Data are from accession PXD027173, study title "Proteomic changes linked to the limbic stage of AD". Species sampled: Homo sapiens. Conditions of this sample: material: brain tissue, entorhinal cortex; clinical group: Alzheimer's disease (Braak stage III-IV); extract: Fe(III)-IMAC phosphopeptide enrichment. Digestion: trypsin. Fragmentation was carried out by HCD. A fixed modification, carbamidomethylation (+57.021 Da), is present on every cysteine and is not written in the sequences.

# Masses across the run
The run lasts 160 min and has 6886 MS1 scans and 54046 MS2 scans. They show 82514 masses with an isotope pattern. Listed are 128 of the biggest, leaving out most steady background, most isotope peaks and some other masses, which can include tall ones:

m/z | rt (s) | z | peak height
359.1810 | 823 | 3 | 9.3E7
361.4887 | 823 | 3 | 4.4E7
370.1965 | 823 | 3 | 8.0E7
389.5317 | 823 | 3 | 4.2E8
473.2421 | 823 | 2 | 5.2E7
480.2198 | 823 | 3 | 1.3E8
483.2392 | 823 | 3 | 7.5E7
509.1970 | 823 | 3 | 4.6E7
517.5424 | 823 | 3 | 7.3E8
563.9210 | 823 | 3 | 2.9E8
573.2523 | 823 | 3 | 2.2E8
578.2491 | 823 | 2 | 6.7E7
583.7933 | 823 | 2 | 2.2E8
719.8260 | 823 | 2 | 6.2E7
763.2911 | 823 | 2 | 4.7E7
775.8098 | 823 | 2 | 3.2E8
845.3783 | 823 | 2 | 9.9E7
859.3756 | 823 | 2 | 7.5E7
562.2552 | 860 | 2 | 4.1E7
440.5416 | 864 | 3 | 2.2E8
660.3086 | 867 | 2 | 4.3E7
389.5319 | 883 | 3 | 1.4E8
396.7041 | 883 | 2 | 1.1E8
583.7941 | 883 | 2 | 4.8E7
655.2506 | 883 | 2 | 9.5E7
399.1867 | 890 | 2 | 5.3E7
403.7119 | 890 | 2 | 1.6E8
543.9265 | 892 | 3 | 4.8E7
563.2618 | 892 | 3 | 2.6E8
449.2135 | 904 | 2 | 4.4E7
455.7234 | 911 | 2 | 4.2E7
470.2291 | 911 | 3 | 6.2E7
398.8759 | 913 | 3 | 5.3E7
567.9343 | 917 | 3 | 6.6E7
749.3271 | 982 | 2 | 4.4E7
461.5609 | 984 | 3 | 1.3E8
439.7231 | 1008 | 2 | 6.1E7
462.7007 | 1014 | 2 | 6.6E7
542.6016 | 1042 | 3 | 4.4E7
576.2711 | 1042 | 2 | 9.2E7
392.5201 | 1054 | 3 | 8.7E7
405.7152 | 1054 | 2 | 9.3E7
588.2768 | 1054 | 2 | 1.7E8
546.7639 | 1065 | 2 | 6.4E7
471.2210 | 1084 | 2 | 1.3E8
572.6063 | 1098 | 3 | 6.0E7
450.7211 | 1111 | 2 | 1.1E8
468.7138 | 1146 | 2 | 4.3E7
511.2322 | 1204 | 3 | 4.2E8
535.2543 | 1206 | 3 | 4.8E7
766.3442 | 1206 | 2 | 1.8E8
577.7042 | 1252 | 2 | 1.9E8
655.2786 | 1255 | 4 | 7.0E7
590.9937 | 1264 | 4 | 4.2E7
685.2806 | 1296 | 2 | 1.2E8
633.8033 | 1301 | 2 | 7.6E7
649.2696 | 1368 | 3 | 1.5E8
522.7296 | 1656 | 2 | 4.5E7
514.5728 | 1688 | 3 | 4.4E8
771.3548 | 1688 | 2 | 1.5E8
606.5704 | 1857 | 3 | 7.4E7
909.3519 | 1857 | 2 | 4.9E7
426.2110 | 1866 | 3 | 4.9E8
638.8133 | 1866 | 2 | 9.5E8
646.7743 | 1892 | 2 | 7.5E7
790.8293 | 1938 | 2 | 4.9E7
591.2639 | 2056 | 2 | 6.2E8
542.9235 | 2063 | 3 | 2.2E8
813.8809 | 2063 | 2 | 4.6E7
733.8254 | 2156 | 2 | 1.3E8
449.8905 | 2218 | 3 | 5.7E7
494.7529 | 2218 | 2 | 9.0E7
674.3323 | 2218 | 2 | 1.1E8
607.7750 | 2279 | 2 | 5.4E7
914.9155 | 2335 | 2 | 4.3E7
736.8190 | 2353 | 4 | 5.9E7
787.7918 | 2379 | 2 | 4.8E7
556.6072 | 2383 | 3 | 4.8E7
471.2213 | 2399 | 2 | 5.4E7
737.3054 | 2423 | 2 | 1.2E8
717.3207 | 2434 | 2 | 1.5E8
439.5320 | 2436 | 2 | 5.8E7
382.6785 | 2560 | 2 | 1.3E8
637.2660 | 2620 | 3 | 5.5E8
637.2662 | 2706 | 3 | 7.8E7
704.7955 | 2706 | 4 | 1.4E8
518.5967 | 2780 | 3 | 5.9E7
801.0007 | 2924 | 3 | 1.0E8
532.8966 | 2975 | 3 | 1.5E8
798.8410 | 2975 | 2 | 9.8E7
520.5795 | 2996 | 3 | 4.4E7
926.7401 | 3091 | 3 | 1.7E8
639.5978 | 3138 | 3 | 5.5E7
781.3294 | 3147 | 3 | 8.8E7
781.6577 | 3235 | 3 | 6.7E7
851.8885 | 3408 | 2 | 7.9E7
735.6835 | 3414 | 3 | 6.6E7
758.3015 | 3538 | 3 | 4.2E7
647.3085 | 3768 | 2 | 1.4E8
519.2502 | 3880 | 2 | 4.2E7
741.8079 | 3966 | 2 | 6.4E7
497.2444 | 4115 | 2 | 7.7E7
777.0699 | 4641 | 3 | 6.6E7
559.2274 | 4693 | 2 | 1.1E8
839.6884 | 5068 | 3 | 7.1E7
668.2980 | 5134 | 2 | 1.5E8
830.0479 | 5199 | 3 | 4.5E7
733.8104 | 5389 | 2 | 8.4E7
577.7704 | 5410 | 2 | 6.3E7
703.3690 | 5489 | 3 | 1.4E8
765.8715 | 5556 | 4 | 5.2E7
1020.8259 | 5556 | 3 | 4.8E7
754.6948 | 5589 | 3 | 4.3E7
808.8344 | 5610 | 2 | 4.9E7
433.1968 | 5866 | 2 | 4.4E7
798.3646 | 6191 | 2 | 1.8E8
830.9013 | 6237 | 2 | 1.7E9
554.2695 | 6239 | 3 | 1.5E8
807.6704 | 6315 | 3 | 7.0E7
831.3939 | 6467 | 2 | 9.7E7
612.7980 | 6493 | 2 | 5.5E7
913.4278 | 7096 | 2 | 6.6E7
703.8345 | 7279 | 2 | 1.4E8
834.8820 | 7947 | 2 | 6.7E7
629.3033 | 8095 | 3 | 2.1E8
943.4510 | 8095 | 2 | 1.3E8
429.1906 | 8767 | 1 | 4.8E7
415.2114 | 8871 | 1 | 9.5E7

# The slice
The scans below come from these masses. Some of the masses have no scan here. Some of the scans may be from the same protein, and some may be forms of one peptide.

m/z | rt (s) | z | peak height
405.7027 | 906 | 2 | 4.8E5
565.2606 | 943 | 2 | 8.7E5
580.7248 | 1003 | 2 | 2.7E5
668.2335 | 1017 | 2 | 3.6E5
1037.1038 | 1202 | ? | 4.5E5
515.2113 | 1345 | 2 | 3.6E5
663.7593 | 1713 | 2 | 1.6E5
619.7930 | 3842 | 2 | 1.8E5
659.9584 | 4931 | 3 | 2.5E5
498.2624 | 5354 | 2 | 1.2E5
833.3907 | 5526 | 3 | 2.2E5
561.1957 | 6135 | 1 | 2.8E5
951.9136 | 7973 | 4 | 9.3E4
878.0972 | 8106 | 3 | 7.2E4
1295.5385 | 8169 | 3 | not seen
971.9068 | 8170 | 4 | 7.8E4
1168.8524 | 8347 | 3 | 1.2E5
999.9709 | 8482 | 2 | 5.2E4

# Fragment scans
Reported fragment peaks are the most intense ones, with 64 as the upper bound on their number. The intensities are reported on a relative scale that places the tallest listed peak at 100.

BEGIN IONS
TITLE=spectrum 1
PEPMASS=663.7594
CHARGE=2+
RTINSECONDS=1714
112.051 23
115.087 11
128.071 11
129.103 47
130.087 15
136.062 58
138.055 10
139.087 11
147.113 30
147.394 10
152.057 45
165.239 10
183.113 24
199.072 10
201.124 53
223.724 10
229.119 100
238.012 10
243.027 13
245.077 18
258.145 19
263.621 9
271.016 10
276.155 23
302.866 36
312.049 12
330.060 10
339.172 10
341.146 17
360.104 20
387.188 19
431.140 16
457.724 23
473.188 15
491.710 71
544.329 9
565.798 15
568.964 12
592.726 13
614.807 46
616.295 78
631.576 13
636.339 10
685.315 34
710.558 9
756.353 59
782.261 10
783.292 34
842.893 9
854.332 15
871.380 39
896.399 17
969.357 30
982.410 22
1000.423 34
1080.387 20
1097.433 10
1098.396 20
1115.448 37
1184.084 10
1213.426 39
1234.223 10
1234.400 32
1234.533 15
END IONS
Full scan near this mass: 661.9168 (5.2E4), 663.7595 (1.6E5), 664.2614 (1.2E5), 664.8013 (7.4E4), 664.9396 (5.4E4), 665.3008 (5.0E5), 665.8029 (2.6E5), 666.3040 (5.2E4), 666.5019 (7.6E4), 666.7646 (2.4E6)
Assigned peaks: 147.113 -> y(1)+; 276.155 -> y(2)+; 616.295 -> y(5)+; 783.292 -> y(6)+; 854.332 -> y(7)+; 969.357 -> y(8)+; 1098.396 -> y(9)+; 1213.426 -> y(10)+; 229.119 -> b(2)+; 473.188 -> b(4)+; 129.103 -> y(1)-H2O+; 130.087 -> y(1)-NH3+; 258.145 -> y(2)-H2O+; 387.188 -> y(3)-H2O+; 685.315 -> y(6)-H3PO4+; 756.353 -> y(7)-H3PO4+; 871.380 -> y(8)-H3PO4+; 1000.423 -> y(9)-H3PO4+; 1080.387 -> y(9)-H2O+; 1115.448 -> y(10)-H3PO4+; 201.124 -> a(2)+; 245.077 -> int. DE; 341.146 -> int. PNE; 360.104 -> int. DED; 431.140 -> int. DEDA
ID: LDEDAS(ph)PNEEK, very high

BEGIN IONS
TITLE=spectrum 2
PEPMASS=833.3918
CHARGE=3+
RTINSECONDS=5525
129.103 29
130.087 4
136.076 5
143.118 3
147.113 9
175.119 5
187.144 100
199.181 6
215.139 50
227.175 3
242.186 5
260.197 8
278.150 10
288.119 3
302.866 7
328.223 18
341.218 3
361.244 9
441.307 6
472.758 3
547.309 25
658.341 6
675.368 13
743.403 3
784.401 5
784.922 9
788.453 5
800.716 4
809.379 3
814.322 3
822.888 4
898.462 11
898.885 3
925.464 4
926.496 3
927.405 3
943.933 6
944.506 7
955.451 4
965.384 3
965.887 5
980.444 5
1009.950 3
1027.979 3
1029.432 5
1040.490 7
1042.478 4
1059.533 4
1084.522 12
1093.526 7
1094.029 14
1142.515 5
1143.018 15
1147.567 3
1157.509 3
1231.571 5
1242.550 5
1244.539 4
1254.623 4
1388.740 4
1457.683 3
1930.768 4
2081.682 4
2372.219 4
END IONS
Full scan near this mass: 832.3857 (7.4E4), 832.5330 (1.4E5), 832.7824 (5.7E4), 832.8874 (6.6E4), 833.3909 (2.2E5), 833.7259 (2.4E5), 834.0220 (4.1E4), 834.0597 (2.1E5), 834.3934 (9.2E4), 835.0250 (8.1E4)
Assigned peaks: 147.113 -> y(1)+; 260.197 -> y(2)+; 361.244 -> y(3)+; 547.309 -> y(5)+; 675.368 -> y(6)+; 788.453 -> y(7)+; 955.451 -> y(8)+; 1042.478 -> y(9)+; 1157.509 -> y(10)+; 1244.539 -> y(11)+; 965.384 -> y(17)++; 1029.432 -> y(18)++; 1142.515 -> y(20)++; 215.139 -> b(2)+; 328.223 -> b(3)+; 441.307 -> b(4)+; 1254.623 -> b(11)+; 129.103 -> y(1)-H2O+; 130.087 -> y(1)-NH3+; 242.186 -> y(2)-H2O+; 658.341 -> y(6)-NH3+; 944.506 -> y(9)-H3PO4+; 472.758 -> y(9)-H3PO4++; 1059.533 -> y(10)-H3PO4+; 980.444 -> y(18)-H3PO4++; 1093.526 -> y(20)-H3PO4++; 187.144 -> a(2)+; 199.181 -> int. IL-CO; 227.175 -> int. IL; 288.119 -> int. GET; 965.887 -> y(17)++ 13C; 1094.029 -> y(20)-H3PO4++ 13C
ID: TILIKPDENDDSDSS(ph)LQGETLK, high; or TILIKPDENDDSDS(ph)SLQGETLK, very low
Too few site-determining ions to place the modification firmly.

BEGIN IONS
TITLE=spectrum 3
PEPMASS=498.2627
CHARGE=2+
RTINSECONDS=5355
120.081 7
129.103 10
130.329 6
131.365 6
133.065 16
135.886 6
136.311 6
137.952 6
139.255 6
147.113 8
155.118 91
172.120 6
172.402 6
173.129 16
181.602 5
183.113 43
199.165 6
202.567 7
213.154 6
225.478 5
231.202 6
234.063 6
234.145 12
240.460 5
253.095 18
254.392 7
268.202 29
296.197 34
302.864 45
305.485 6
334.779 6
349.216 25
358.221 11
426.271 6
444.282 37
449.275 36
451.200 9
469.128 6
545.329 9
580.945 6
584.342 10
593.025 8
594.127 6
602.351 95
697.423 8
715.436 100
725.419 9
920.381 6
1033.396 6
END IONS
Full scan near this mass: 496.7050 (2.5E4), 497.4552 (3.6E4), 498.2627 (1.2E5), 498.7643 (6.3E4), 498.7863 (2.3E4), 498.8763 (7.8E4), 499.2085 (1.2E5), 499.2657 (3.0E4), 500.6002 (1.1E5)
Assigned peaks: 147.113 -> y(1)+; 234.145 -> y(2)+; 444.282 -> y(4)+; 545.329 -> y(5)+; 602.351 -> y(6)+; 715.436 -> y(7)+; 358.221 -> y(7)++; 451.200 -> b(4)+; 129.103 -> y(1)-H2O+; 426.271 -> y(4)-H2O+; 584.342 -> y(6)-H2O+; 697.423 -> y(7)-H2O+; 349.216 -> y(7)-H2O++; 183.113 -> b(2)-H3PO4+; 296.197 -> b(3)-H3PO4+; 253.095 -> a(2)+; 449.275 -> p-H3PO4++
ID: S(ph)ILGTPLSK, very high

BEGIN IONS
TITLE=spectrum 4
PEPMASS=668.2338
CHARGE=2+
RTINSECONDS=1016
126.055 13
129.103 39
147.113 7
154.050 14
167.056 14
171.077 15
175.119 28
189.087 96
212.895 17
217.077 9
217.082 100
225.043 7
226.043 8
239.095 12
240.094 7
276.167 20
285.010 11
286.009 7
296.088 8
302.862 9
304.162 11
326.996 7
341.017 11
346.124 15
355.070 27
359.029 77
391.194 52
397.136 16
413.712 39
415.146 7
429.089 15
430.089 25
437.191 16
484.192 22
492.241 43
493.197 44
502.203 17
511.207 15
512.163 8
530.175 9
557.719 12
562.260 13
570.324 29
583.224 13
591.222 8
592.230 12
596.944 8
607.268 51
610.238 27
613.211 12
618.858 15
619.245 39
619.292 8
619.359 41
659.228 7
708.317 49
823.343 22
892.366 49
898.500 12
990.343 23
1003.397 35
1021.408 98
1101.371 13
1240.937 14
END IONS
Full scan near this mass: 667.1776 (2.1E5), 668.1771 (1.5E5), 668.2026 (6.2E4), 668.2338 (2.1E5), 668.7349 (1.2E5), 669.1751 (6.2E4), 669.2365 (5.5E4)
Assigned peaks: 175.119 -> y(1)+; 304.162 -> y(2)+; 391.194 -> y(3)+; 492.241 -> y(4)+; 607.268 -> y(5)+; 708.317 -> y(6)+; 823.343 -> y(7)+; 990.343 -> y(8)+; 217.082 -> b(2)+; 346.124 -> b(3)+; 892.366 -> y(8)-H3PO4+; 1021.408 -> y(9)-H3PO4+; 1101.371 -> y(9)-H2O+; 511.207 -> y(9)-H3PO4++; 415.146 -> b(4)-H3PO4+; 530.175 -> b(5)-H3PO4+; 189.087 -> a(2)+; 619.245 -> p-H3PO4++; 659.228 -> p-H2O++
ID: SEES(ph)DTDTSER, very high

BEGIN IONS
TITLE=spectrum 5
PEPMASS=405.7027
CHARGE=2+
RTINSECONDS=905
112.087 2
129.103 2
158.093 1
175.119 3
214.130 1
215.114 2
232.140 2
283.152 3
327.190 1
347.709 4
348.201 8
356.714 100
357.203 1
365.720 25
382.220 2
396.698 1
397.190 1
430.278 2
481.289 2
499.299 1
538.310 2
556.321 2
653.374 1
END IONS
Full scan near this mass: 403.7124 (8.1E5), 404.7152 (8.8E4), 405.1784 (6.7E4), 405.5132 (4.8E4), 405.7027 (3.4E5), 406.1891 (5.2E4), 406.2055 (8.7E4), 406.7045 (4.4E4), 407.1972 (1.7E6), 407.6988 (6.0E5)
Assigned peaks: 175.119 -> y(1)+; 232.140 -> y(2)+; 430.278 -> y(4)+; 214.130 -> b(2)+; 158.093 -> y(1)-NH3+; 215.114 -> y(2)-NH3+; 499.299 -> y(5)-H3PO4+; 556.321 -> y(6)-H3PO4+; 283.152 -> b(3)-H3PO4+; 382.220 -> b(4)-H3PO4+; 481.289 -> b(5)-H3PO4+; 538.310 -> b(6)-H3PO4+; 356.714 -> p-H3PO4++; 396.698 -> p-H2O++; 397.190 -> p-NH3++; 112.087 -> imm. R-NH3
ID: RGS(ph)VVGR, very high

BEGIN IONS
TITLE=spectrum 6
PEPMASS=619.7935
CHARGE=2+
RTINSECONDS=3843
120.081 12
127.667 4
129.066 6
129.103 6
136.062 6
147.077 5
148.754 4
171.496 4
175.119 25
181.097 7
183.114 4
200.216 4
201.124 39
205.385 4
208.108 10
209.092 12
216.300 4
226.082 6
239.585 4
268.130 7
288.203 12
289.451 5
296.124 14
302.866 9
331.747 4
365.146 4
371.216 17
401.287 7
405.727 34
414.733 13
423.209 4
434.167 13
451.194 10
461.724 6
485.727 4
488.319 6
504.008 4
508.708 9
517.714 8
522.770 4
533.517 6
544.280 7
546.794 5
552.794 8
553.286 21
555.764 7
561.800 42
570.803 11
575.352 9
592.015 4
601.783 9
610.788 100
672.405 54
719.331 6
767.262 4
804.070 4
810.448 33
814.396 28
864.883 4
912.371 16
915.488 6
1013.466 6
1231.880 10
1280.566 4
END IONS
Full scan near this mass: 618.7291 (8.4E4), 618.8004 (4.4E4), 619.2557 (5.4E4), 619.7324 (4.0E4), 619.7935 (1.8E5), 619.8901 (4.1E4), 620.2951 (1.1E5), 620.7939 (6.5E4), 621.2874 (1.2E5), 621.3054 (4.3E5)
Assigned peaks: 175.119 -> y(1)+; 288.203 -> y(2)+; 401.287 -> y(3)+; 488.319 -> y(4)+; 575.352 -> y(5)+; 672.405 -> y(6)+; 1013.466 -> y(9)+; 555.764 -> y(10)++; 371.216 -> y(7)-H3PO4++; 414.733 -> y(8)-H3PO4++; 915.488 -> y(9)-H3PO4+; 208.108 -> b(2)-H2O+; 209.092 -> b(2)-NH3+; 296.124 -> b(3)-NH3+; 570.803 -> p-H3PO4++; 610.788 -> p-H2O++; 183.114 -> int. SI-H2O; 201.124 -> int. SI
ID: QPSSS(ph)PSSIIR, very high

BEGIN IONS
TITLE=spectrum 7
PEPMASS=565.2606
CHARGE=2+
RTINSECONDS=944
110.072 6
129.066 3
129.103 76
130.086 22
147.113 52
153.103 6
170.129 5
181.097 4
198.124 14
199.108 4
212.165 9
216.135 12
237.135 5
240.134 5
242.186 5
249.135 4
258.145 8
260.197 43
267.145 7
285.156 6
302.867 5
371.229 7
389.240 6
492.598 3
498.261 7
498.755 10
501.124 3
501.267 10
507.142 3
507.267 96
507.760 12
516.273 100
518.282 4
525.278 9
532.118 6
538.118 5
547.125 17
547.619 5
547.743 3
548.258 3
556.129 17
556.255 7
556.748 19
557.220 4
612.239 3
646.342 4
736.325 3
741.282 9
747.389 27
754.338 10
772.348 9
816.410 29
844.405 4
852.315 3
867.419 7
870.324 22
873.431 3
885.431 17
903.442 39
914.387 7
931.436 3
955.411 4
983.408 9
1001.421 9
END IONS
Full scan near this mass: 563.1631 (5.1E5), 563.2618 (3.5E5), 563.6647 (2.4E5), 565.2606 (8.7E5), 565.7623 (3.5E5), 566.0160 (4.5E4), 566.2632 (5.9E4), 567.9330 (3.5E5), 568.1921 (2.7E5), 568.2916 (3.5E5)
Assigned peaks: 147.113 -> y(1)+; 260.197 -> y(2)+; 389.240 -> y(3)+; 518.282 -> y(4)+; 646.342 -> y(5)+; 747.389 -> y(6)+; 914.387 -> y(7)+; 1001.421 -> y(8)+; 216.135 -> b(2)+; 612.239 -> b(5)+; 741.282 -> b(6)+; 870.324 -> b(7)+; 983.408 -> b(8)+; 129.103 -> y(1)-H2O+; 130.086 -> y(1)-NH3+; 242.186 -> y(2)-H2O+; 371.229 -> y(3)-H2O+; 816.410 -> y(7)-H3PO4+; 903.442 -> y(8)-H3PO4+; 198.124 -> b(2)-H2O+; 199.108 -> b(2)-NH3+; 285.156 -> b(3)-H3PO4+; 772.348 -> b(7)-H3PO4+; 852.315 -> b(7)-H2O+; 885.431 -> b(8)-H3PO4+; 955.411 -> a(8)+; 516.273 -> p-H3PO4++; 556.255 -> p-H2O++; 556.748 -> p-NH3++
ID: KSS(ph)TQEEIK, very high

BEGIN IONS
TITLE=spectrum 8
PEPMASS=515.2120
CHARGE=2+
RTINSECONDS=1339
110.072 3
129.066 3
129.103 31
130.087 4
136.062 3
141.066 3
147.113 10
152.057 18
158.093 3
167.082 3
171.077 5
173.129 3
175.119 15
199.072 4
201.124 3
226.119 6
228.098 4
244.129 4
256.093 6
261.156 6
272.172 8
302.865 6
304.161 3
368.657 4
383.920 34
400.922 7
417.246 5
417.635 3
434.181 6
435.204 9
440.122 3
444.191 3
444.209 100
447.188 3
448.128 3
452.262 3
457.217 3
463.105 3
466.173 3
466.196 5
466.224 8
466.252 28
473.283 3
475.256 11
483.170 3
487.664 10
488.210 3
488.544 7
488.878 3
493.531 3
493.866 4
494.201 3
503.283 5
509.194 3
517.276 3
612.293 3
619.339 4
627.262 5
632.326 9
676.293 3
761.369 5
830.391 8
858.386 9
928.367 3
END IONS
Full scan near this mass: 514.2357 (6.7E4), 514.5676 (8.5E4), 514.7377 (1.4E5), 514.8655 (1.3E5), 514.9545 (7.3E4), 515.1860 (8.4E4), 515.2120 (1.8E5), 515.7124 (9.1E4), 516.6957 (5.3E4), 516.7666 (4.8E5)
Assigned peaks: 147.113 -> y(1)+; 261.156 -> y(2)+; 503.283 -> y(4)+; 632.326 -> y(5)+; 761.369 -> y(6)+; 928.367 -> y(7)+; 129.103 -> y(1)-H2O+; 130.087 -> y(1)-NH3+; 244.129 -> y(2)-NH3+; 830.391 -> y(7)-H3PO4+; 171.077 -> b(2)-H3PO4+; 466.224 -> p-H3PO4++
ID: TS(ph)EEELNK, high; or T(ph)SEEELNK, very low
Too few site-determining ions to place the modification firmly.

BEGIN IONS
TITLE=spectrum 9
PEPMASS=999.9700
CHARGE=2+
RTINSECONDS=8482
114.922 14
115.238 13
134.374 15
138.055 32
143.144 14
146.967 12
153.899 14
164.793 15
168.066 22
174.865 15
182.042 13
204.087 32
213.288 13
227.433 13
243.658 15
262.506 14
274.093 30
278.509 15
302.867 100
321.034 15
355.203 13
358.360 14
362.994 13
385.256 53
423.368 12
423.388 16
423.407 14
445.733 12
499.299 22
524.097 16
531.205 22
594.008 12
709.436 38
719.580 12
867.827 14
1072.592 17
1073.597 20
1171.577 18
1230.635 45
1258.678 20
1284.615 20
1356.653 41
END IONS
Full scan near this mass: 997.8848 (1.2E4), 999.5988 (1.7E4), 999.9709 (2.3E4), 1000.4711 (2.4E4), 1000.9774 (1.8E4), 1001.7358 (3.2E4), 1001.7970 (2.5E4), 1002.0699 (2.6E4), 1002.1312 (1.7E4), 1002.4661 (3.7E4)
Assigned peaks: 385.256 -> y(3)+; 499.299 -> y(4)+; 709.436 -> y(6)+; 1284.615 -> y(10)+; 531.205 -> b(5)+; 1072.592 -> y(9)-H3PO4+; 1073.597 -> y(9)-H3PO4+ 13C
ID: ATENDIANFFS(ph)PLNPIR, high

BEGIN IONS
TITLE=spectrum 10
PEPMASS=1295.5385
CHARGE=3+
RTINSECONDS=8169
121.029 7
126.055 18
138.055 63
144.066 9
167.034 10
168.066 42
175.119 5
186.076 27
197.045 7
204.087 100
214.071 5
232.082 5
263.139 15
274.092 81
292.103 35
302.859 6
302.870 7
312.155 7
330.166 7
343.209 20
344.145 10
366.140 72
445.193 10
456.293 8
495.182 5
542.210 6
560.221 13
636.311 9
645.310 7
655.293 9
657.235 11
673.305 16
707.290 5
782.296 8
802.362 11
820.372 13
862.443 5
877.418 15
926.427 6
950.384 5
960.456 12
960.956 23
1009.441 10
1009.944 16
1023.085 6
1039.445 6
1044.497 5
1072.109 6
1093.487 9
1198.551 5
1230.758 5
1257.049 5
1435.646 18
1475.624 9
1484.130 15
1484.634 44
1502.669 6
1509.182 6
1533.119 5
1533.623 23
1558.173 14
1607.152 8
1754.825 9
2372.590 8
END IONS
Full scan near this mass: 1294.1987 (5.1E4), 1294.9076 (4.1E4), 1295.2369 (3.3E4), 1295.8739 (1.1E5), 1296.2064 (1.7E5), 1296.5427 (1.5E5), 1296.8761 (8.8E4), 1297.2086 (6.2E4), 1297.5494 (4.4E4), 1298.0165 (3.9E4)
Assigned peaks: 175.119 -> y(1)+; 343.209 -> y(3)+; 456.293 -> y(4)+; 862.443 -> y(8)+; 636.311 -> y(12)++; 877.418 -> y(18)++; 1009.441 -> y(20)++; 1093.487 -> y(22)++; 1533.119 -> y(29)++; 330.166 -> b(3)+; 445.193 -> b(4)+; 560.221 -> b(5)+; 673.305 -> b(6)+; 820.372 -> b(7)+; 960.456 -> y(20)-H3PO4++; 1044.497 -> y(22)-H3PO4++; 1484.130 -> y(29)-H3PO4++; 312.155 -> b(3)-H2O+; 542.210 -> b(5)-H2O+; 655.293 -> b(6)-H2O+; 802.362 -> b(7)-H2O+; 645.310 -> a(6)+; 344.145 -> int. LDD; 960.956 -> y(20)-H3PO4++ 13C; 1009.944 -> y(20)++ 13C; 1484.634 -> y(29)-H3PO4++ 13C
ID: DTLDDLFPNEDEQS(ph)PAPS(ph)PGGGDVSGQHGGYEIPAR, high

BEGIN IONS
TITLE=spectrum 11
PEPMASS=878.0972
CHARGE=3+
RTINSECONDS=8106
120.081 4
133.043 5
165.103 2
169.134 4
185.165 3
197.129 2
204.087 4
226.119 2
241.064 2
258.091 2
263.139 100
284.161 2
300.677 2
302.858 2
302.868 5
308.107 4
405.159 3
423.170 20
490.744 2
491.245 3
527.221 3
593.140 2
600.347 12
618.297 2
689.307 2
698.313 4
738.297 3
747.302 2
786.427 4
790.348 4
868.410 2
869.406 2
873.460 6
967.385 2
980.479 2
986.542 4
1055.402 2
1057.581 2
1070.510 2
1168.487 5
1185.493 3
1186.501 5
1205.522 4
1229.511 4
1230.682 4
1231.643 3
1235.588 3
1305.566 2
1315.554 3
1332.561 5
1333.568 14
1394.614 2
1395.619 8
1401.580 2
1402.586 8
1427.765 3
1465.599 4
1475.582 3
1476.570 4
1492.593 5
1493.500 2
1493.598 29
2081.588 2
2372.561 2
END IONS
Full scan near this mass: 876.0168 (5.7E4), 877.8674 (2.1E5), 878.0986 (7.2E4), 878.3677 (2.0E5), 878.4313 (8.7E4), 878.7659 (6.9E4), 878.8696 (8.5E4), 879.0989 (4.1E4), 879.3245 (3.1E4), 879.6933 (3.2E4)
Assigned peaks: 600.347 -> y(6)+; 300.677 -> y(6)++; 786.427 -> y(7)+; 873.460 -> y(8)+; 986.542 -> y(9)+; 1057.581 -> y(10)+; 1231.643 -> y(12)+; 1427.765 -> y(14)+; 1205.522 -> b(11)+; 185.165 -> a(2)+
ID: IVSAGEQQS(ph)PQPVSSALSWPITGGR, moderate; or IVS(ph)AGEQQSPQPVSSALSWPITGGR, very low
Too few site-determining ions to place the modification firmly.

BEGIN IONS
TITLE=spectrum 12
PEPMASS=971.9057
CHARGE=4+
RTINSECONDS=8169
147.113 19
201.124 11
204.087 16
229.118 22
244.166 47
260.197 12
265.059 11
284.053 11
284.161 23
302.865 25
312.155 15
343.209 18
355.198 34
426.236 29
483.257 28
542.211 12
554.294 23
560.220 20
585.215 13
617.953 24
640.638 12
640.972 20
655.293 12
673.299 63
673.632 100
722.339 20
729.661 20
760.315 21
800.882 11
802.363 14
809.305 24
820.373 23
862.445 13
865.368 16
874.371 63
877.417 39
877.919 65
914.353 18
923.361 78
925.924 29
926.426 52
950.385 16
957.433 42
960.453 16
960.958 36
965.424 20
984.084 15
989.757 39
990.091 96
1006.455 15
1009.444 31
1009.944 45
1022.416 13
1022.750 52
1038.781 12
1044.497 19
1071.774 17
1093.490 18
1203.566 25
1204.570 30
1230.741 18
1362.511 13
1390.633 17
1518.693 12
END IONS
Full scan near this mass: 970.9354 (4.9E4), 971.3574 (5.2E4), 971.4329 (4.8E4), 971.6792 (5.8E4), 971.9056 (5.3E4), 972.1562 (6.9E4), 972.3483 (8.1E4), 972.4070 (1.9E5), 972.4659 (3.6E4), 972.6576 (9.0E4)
Same neutral mass as scan 10, in a different charge state and at about the same time. The peaks in common include scan 10's b(5)+, b(6)+, b(7)+, y(3)+, y(8)+, y(18)++, y(20)++ and y(22)++.
Assigned peaks: 343.209 -> y(3)+; 862.445 -> y(8)+; 877.417 -> y(18)++; 1009.444 -> y(20)++; 1093.490 -> y(22)++; 1022.416 -> y(29)+++; 560.220 -> b(5)+; 673.299 -> b(6)+; 820.373 -> b(7)+; 960.453 -> y(20)-H3PO4++; 1044.497 -> y(22)-H3PO4++; 312.155 -> b(3)-H2O+; 542.211 -> b(5)-H2O+; 655.293 -> b(6)-H2O+; 802.363 -> b(7)-H2O+; 877.919 -> y(18)++ 13C; 960.958 -> y(20)-H3PO4++ 13C; 1009.944 -> y(20)++ 13C
ID: DTLDDLFPNEDEQS(ph)PAPS(ph)PGGGDVSGQHGGYEIPAR, low

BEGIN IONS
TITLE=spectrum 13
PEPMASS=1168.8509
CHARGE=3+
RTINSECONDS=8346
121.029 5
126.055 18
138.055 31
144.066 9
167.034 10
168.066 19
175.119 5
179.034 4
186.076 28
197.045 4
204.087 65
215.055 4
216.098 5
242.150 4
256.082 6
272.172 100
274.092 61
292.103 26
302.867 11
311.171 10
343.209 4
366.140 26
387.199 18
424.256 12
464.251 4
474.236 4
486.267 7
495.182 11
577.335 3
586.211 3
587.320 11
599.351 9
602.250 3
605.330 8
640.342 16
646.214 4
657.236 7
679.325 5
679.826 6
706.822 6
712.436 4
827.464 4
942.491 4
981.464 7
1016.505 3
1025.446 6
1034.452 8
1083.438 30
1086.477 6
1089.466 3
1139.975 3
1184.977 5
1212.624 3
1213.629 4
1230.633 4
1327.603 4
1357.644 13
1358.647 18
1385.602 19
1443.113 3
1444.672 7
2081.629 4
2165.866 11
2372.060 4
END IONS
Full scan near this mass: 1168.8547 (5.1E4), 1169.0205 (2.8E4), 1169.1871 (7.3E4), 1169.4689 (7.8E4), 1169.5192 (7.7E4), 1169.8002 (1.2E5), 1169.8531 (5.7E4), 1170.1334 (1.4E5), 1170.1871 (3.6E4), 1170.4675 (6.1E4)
Assigned peaks: 175.119 -> y(1)+; 272.172 -> y(2)+; 387.199 -> y(3)+; 486.267 -> y(4)+; 599.351 -> y(5)+; 712.436 -> y(6)+; 827.464 -> y(7)+; 942.491 -> y(8)+; 1357.644 -> y(12)+; 679.325 -> y(12)++; 1444.672 -> y(13)+; 216.098 -> b(2)+; 1016.505 -> b(10)-H3PO4+; 1230.633 -> b(12)-H3PO4+; 646.214 -> int. PCSADD; 679.826 -> y(12)++ 13C; 1358.647 -> y(12)+ 13C
ID: SQSVS(ph)PTSFLTISNEGSEESPCSADDLLVDPR, low; or SQS(ph)VSPTSFLTISNEGSEESPCSADDLLVDPR, very low; or SQSVSPTS(ph)FLTISNEGSEESPCSADDLLVDPR, very low
Too few site-determining ions to place the modification firmly.

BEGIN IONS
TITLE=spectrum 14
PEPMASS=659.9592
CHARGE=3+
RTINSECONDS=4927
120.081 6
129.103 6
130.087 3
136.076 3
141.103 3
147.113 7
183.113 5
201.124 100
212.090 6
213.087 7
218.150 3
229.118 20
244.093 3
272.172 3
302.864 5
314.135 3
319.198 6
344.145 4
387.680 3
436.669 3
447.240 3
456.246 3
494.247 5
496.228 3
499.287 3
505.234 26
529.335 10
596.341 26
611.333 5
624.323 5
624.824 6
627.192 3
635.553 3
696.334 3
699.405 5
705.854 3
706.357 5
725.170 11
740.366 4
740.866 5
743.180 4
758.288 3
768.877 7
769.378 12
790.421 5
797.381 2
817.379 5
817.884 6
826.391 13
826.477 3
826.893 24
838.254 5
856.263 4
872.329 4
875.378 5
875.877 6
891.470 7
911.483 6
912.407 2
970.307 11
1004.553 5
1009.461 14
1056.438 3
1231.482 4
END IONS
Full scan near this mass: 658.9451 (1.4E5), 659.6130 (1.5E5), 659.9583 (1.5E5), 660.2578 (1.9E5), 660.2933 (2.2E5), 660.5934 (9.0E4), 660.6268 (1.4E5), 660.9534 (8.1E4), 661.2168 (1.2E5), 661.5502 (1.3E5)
Assigned peaks: 147.113 -> y(1)+; 499.287 -> y(5)+; 596.341 -> y(6)+; 790.421 -> y(8)+; 891.470 -> y(9)+; 1004.553 -> y(10)+; 624.323 -> y(12)++; 705.854 -> y(13)++; 875.378 -> y(16)++; 229.118 -> b(2)+; 344.145 -> b(3)+; 129.103 -> y(1)-H2O+; 130.087 -> y(1)-NH3+; 740.366 -> y(14)-H3PO4++; 768.877 -> y(15)-H3PO4++; 826.391 -> y(16)-H3PO4++; 201.124 -> a(2)+; 244.093 -> int. DQ; 136.076 -> imm. Y; 624.824 -> y(12)++ 13C; 706.357 -> y(13)++ 13C; 740.866 -> y(14)-H3PO4++ 13C; 769.378 -> y(15)-H3PO4++ 13C; 826.893 -> y(16)-H3PO4++ 13C; 875.877 -> y(16)++ 13C
ID: DLDGS(ph)YDQLTGHPPGPTK, very high

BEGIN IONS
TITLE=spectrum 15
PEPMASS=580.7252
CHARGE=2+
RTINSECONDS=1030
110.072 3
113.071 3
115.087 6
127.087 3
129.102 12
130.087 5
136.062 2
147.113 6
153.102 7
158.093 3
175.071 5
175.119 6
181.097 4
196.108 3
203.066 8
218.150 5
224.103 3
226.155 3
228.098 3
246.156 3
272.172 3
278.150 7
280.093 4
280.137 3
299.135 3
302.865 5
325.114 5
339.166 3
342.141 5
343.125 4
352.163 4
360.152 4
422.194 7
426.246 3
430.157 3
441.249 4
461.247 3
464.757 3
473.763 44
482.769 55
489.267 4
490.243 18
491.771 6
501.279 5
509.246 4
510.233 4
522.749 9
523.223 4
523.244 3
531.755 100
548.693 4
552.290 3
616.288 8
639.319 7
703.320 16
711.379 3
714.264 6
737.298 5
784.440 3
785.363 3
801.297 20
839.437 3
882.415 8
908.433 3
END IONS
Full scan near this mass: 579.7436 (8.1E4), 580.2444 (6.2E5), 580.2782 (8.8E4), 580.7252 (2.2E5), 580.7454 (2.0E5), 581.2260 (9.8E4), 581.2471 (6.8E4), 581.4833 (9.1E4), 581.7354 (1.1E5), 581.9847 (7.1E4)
Assigned peaks: 175.119 -> y(1)+; 490.243 -> y(3)+; 714.264 -> y(5)+; 801.297 -> y(6)+; 158.093 -> y(1)-NH3+; 280.137 -> y(4)-H3PO4++; 616.288 -> y(5)-H3PO4+; 703.320 -> y(6)-H3PO4+; 352.163 -> y(6)-H3PO4++
ID: (pyro)-QTFSGS(ph)WER, very high

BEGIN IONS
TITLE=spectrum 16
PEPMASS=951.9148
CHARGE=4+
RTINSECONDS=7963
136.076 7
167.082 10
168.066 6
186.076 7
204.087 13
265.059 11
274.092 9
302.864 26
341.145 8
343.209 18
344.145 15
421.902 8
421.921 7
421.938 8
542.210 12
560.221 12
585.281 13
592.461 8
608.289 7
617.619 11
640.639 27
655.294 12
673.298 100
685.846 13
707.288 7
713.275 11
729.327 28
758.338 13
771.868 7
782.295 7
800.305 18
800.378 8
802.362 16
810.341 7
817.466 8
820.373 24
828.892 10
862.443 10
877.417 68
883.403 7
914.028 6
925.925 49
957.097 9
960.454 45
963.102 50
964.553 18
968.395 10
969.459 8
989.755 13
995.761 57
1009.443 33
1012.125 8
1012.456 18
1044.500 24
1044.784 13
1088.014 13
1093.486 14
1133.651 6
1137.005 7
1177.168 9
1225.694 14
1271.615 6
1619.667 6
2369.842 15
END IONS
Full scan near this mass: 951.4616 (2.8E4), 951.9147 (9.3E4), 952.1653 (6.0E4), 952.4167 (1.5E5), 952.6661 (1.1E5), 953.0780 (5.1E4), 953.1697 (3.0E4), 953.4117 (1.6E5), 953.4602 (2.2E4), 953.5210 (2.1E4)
Against scan 10, the neutral mass is about 79.96 Da lighter. The peaks in common include that scan's b(5)+, b(6)+, b(7)+, y(3)+, y(8)+, y(18)++, y(20)++ and y(22)++.
Assigned peaks: 343.209 -> y(3)+; 862.443 -> y(8)+; 1271.615 -> y(12)+; 685.846 -> y(13)++; 771.868 -> y(15)++; 800.378 -> y(16)++; 828.892 -> y(17)++; 877.417 -> y(18)++; 585.281 -> y(18)+++; 1009.443 -> y(20)++; 1093.486 -> y(22)++; 729.327 -> y(22)+++; 1137.005 -> y(23)++; 758.338 -> y(23)+++; 995.761 -> y(29)+++; 1044.784 -> y(30)+++; 560.221 -> b(5)+; 673.298 -> b(6)+; 820.373 -> b(7)+; 1619.667 -> b(14)+; 960.454 -> y(20)-H3PO4++; 1044.500 -> y(22)-H3PO4++; 1088.014 -> y(23)-H3PO4++; 542.210 -> b(5)-H2O+; 655.294 -> b(6)-H2O+; 802.362 -> b(7)-H2O+; 265.059 -> int. PS(ph); 341.145 -> int. PNE; 344.145 -> int. LDD; 713.275 -> int. PNEDEQ; 136.076 -> imm. Y
ID: DTLDDLFPNEDEQSPAPS(ph)PGGGDVSGQHGGYEIPAR, high

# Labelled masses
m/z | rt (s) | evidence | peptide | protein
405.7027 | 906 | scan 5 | RGS(ph)VVGR | SNX33
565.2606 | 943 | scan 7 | KSS(ph)TQEEIK | CFL2
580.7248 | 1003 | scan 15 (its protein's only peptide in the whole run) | (pyro)-QTFSGS(ph)WER | CCM2L (rests on one peptide)
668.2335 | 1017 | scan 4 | SEES(ph)DTDTSER | OSBPL8
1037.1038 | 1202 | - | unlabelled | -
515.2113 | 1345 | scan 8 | TS(ph)EEELNK (site uncertain) | VPS8
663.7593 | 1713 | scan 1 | LDEDAS(ph)PNEEK | KLC2
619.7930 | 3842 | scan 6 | QPSSS(ph)PSSIIR | FAM117B
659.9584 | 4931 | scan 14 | DLDGS(ph)YDQLTGHPPGPTK | KCNIP2
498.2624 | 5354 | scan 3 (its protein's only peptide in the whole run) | S(ph)ILGTPLSK | MTMR10 (rests on one peptide)
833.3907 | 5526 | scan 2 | TILIKPDENDDSDSS(ph)LQGETLK (site uncertain) | HECTD4
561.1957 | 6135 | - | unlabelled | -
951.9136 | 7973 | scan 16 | DTLDDLFPNEDEQSPAPS(ph)PGGGDVSGQHGGYEIPAR | KLC2
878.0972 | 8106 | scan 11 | IVSAGEQQS(ph)PQPVSSALSWPITGGR (site uncertain) | LLGL1
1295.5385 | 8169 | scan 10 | DTLDDLFPNEDEQS(ph)PAPS(ph)PGGGDVSGQHGGYEIPAR | KLC2
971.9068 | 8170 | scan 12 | DTLDDLFPNEDEQS(ph)PAPS(ph)PGGGDVSGQHGGYEIPAR (uncertain) | KLC2, if the peptide is right
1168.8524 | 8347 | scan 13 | SQSVS(ph)PTSFLTISNEGSEESPCSADDLLVDPR (uncertain) | FAM117B, if the peptide is right
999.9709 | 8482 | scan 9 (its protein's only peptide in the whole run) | ATENDIANFFS(ph)PLNPIR | HNRNPH3 (rests on one peptide)

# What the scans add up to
- Scans 1, 10 and 16: 2 peptides of Kinesin light chain 2 (KLC2, Q9H0B6). These scans cover residues 146-156 and 162-197 of its 622 residues. Scan 12 may belong here too.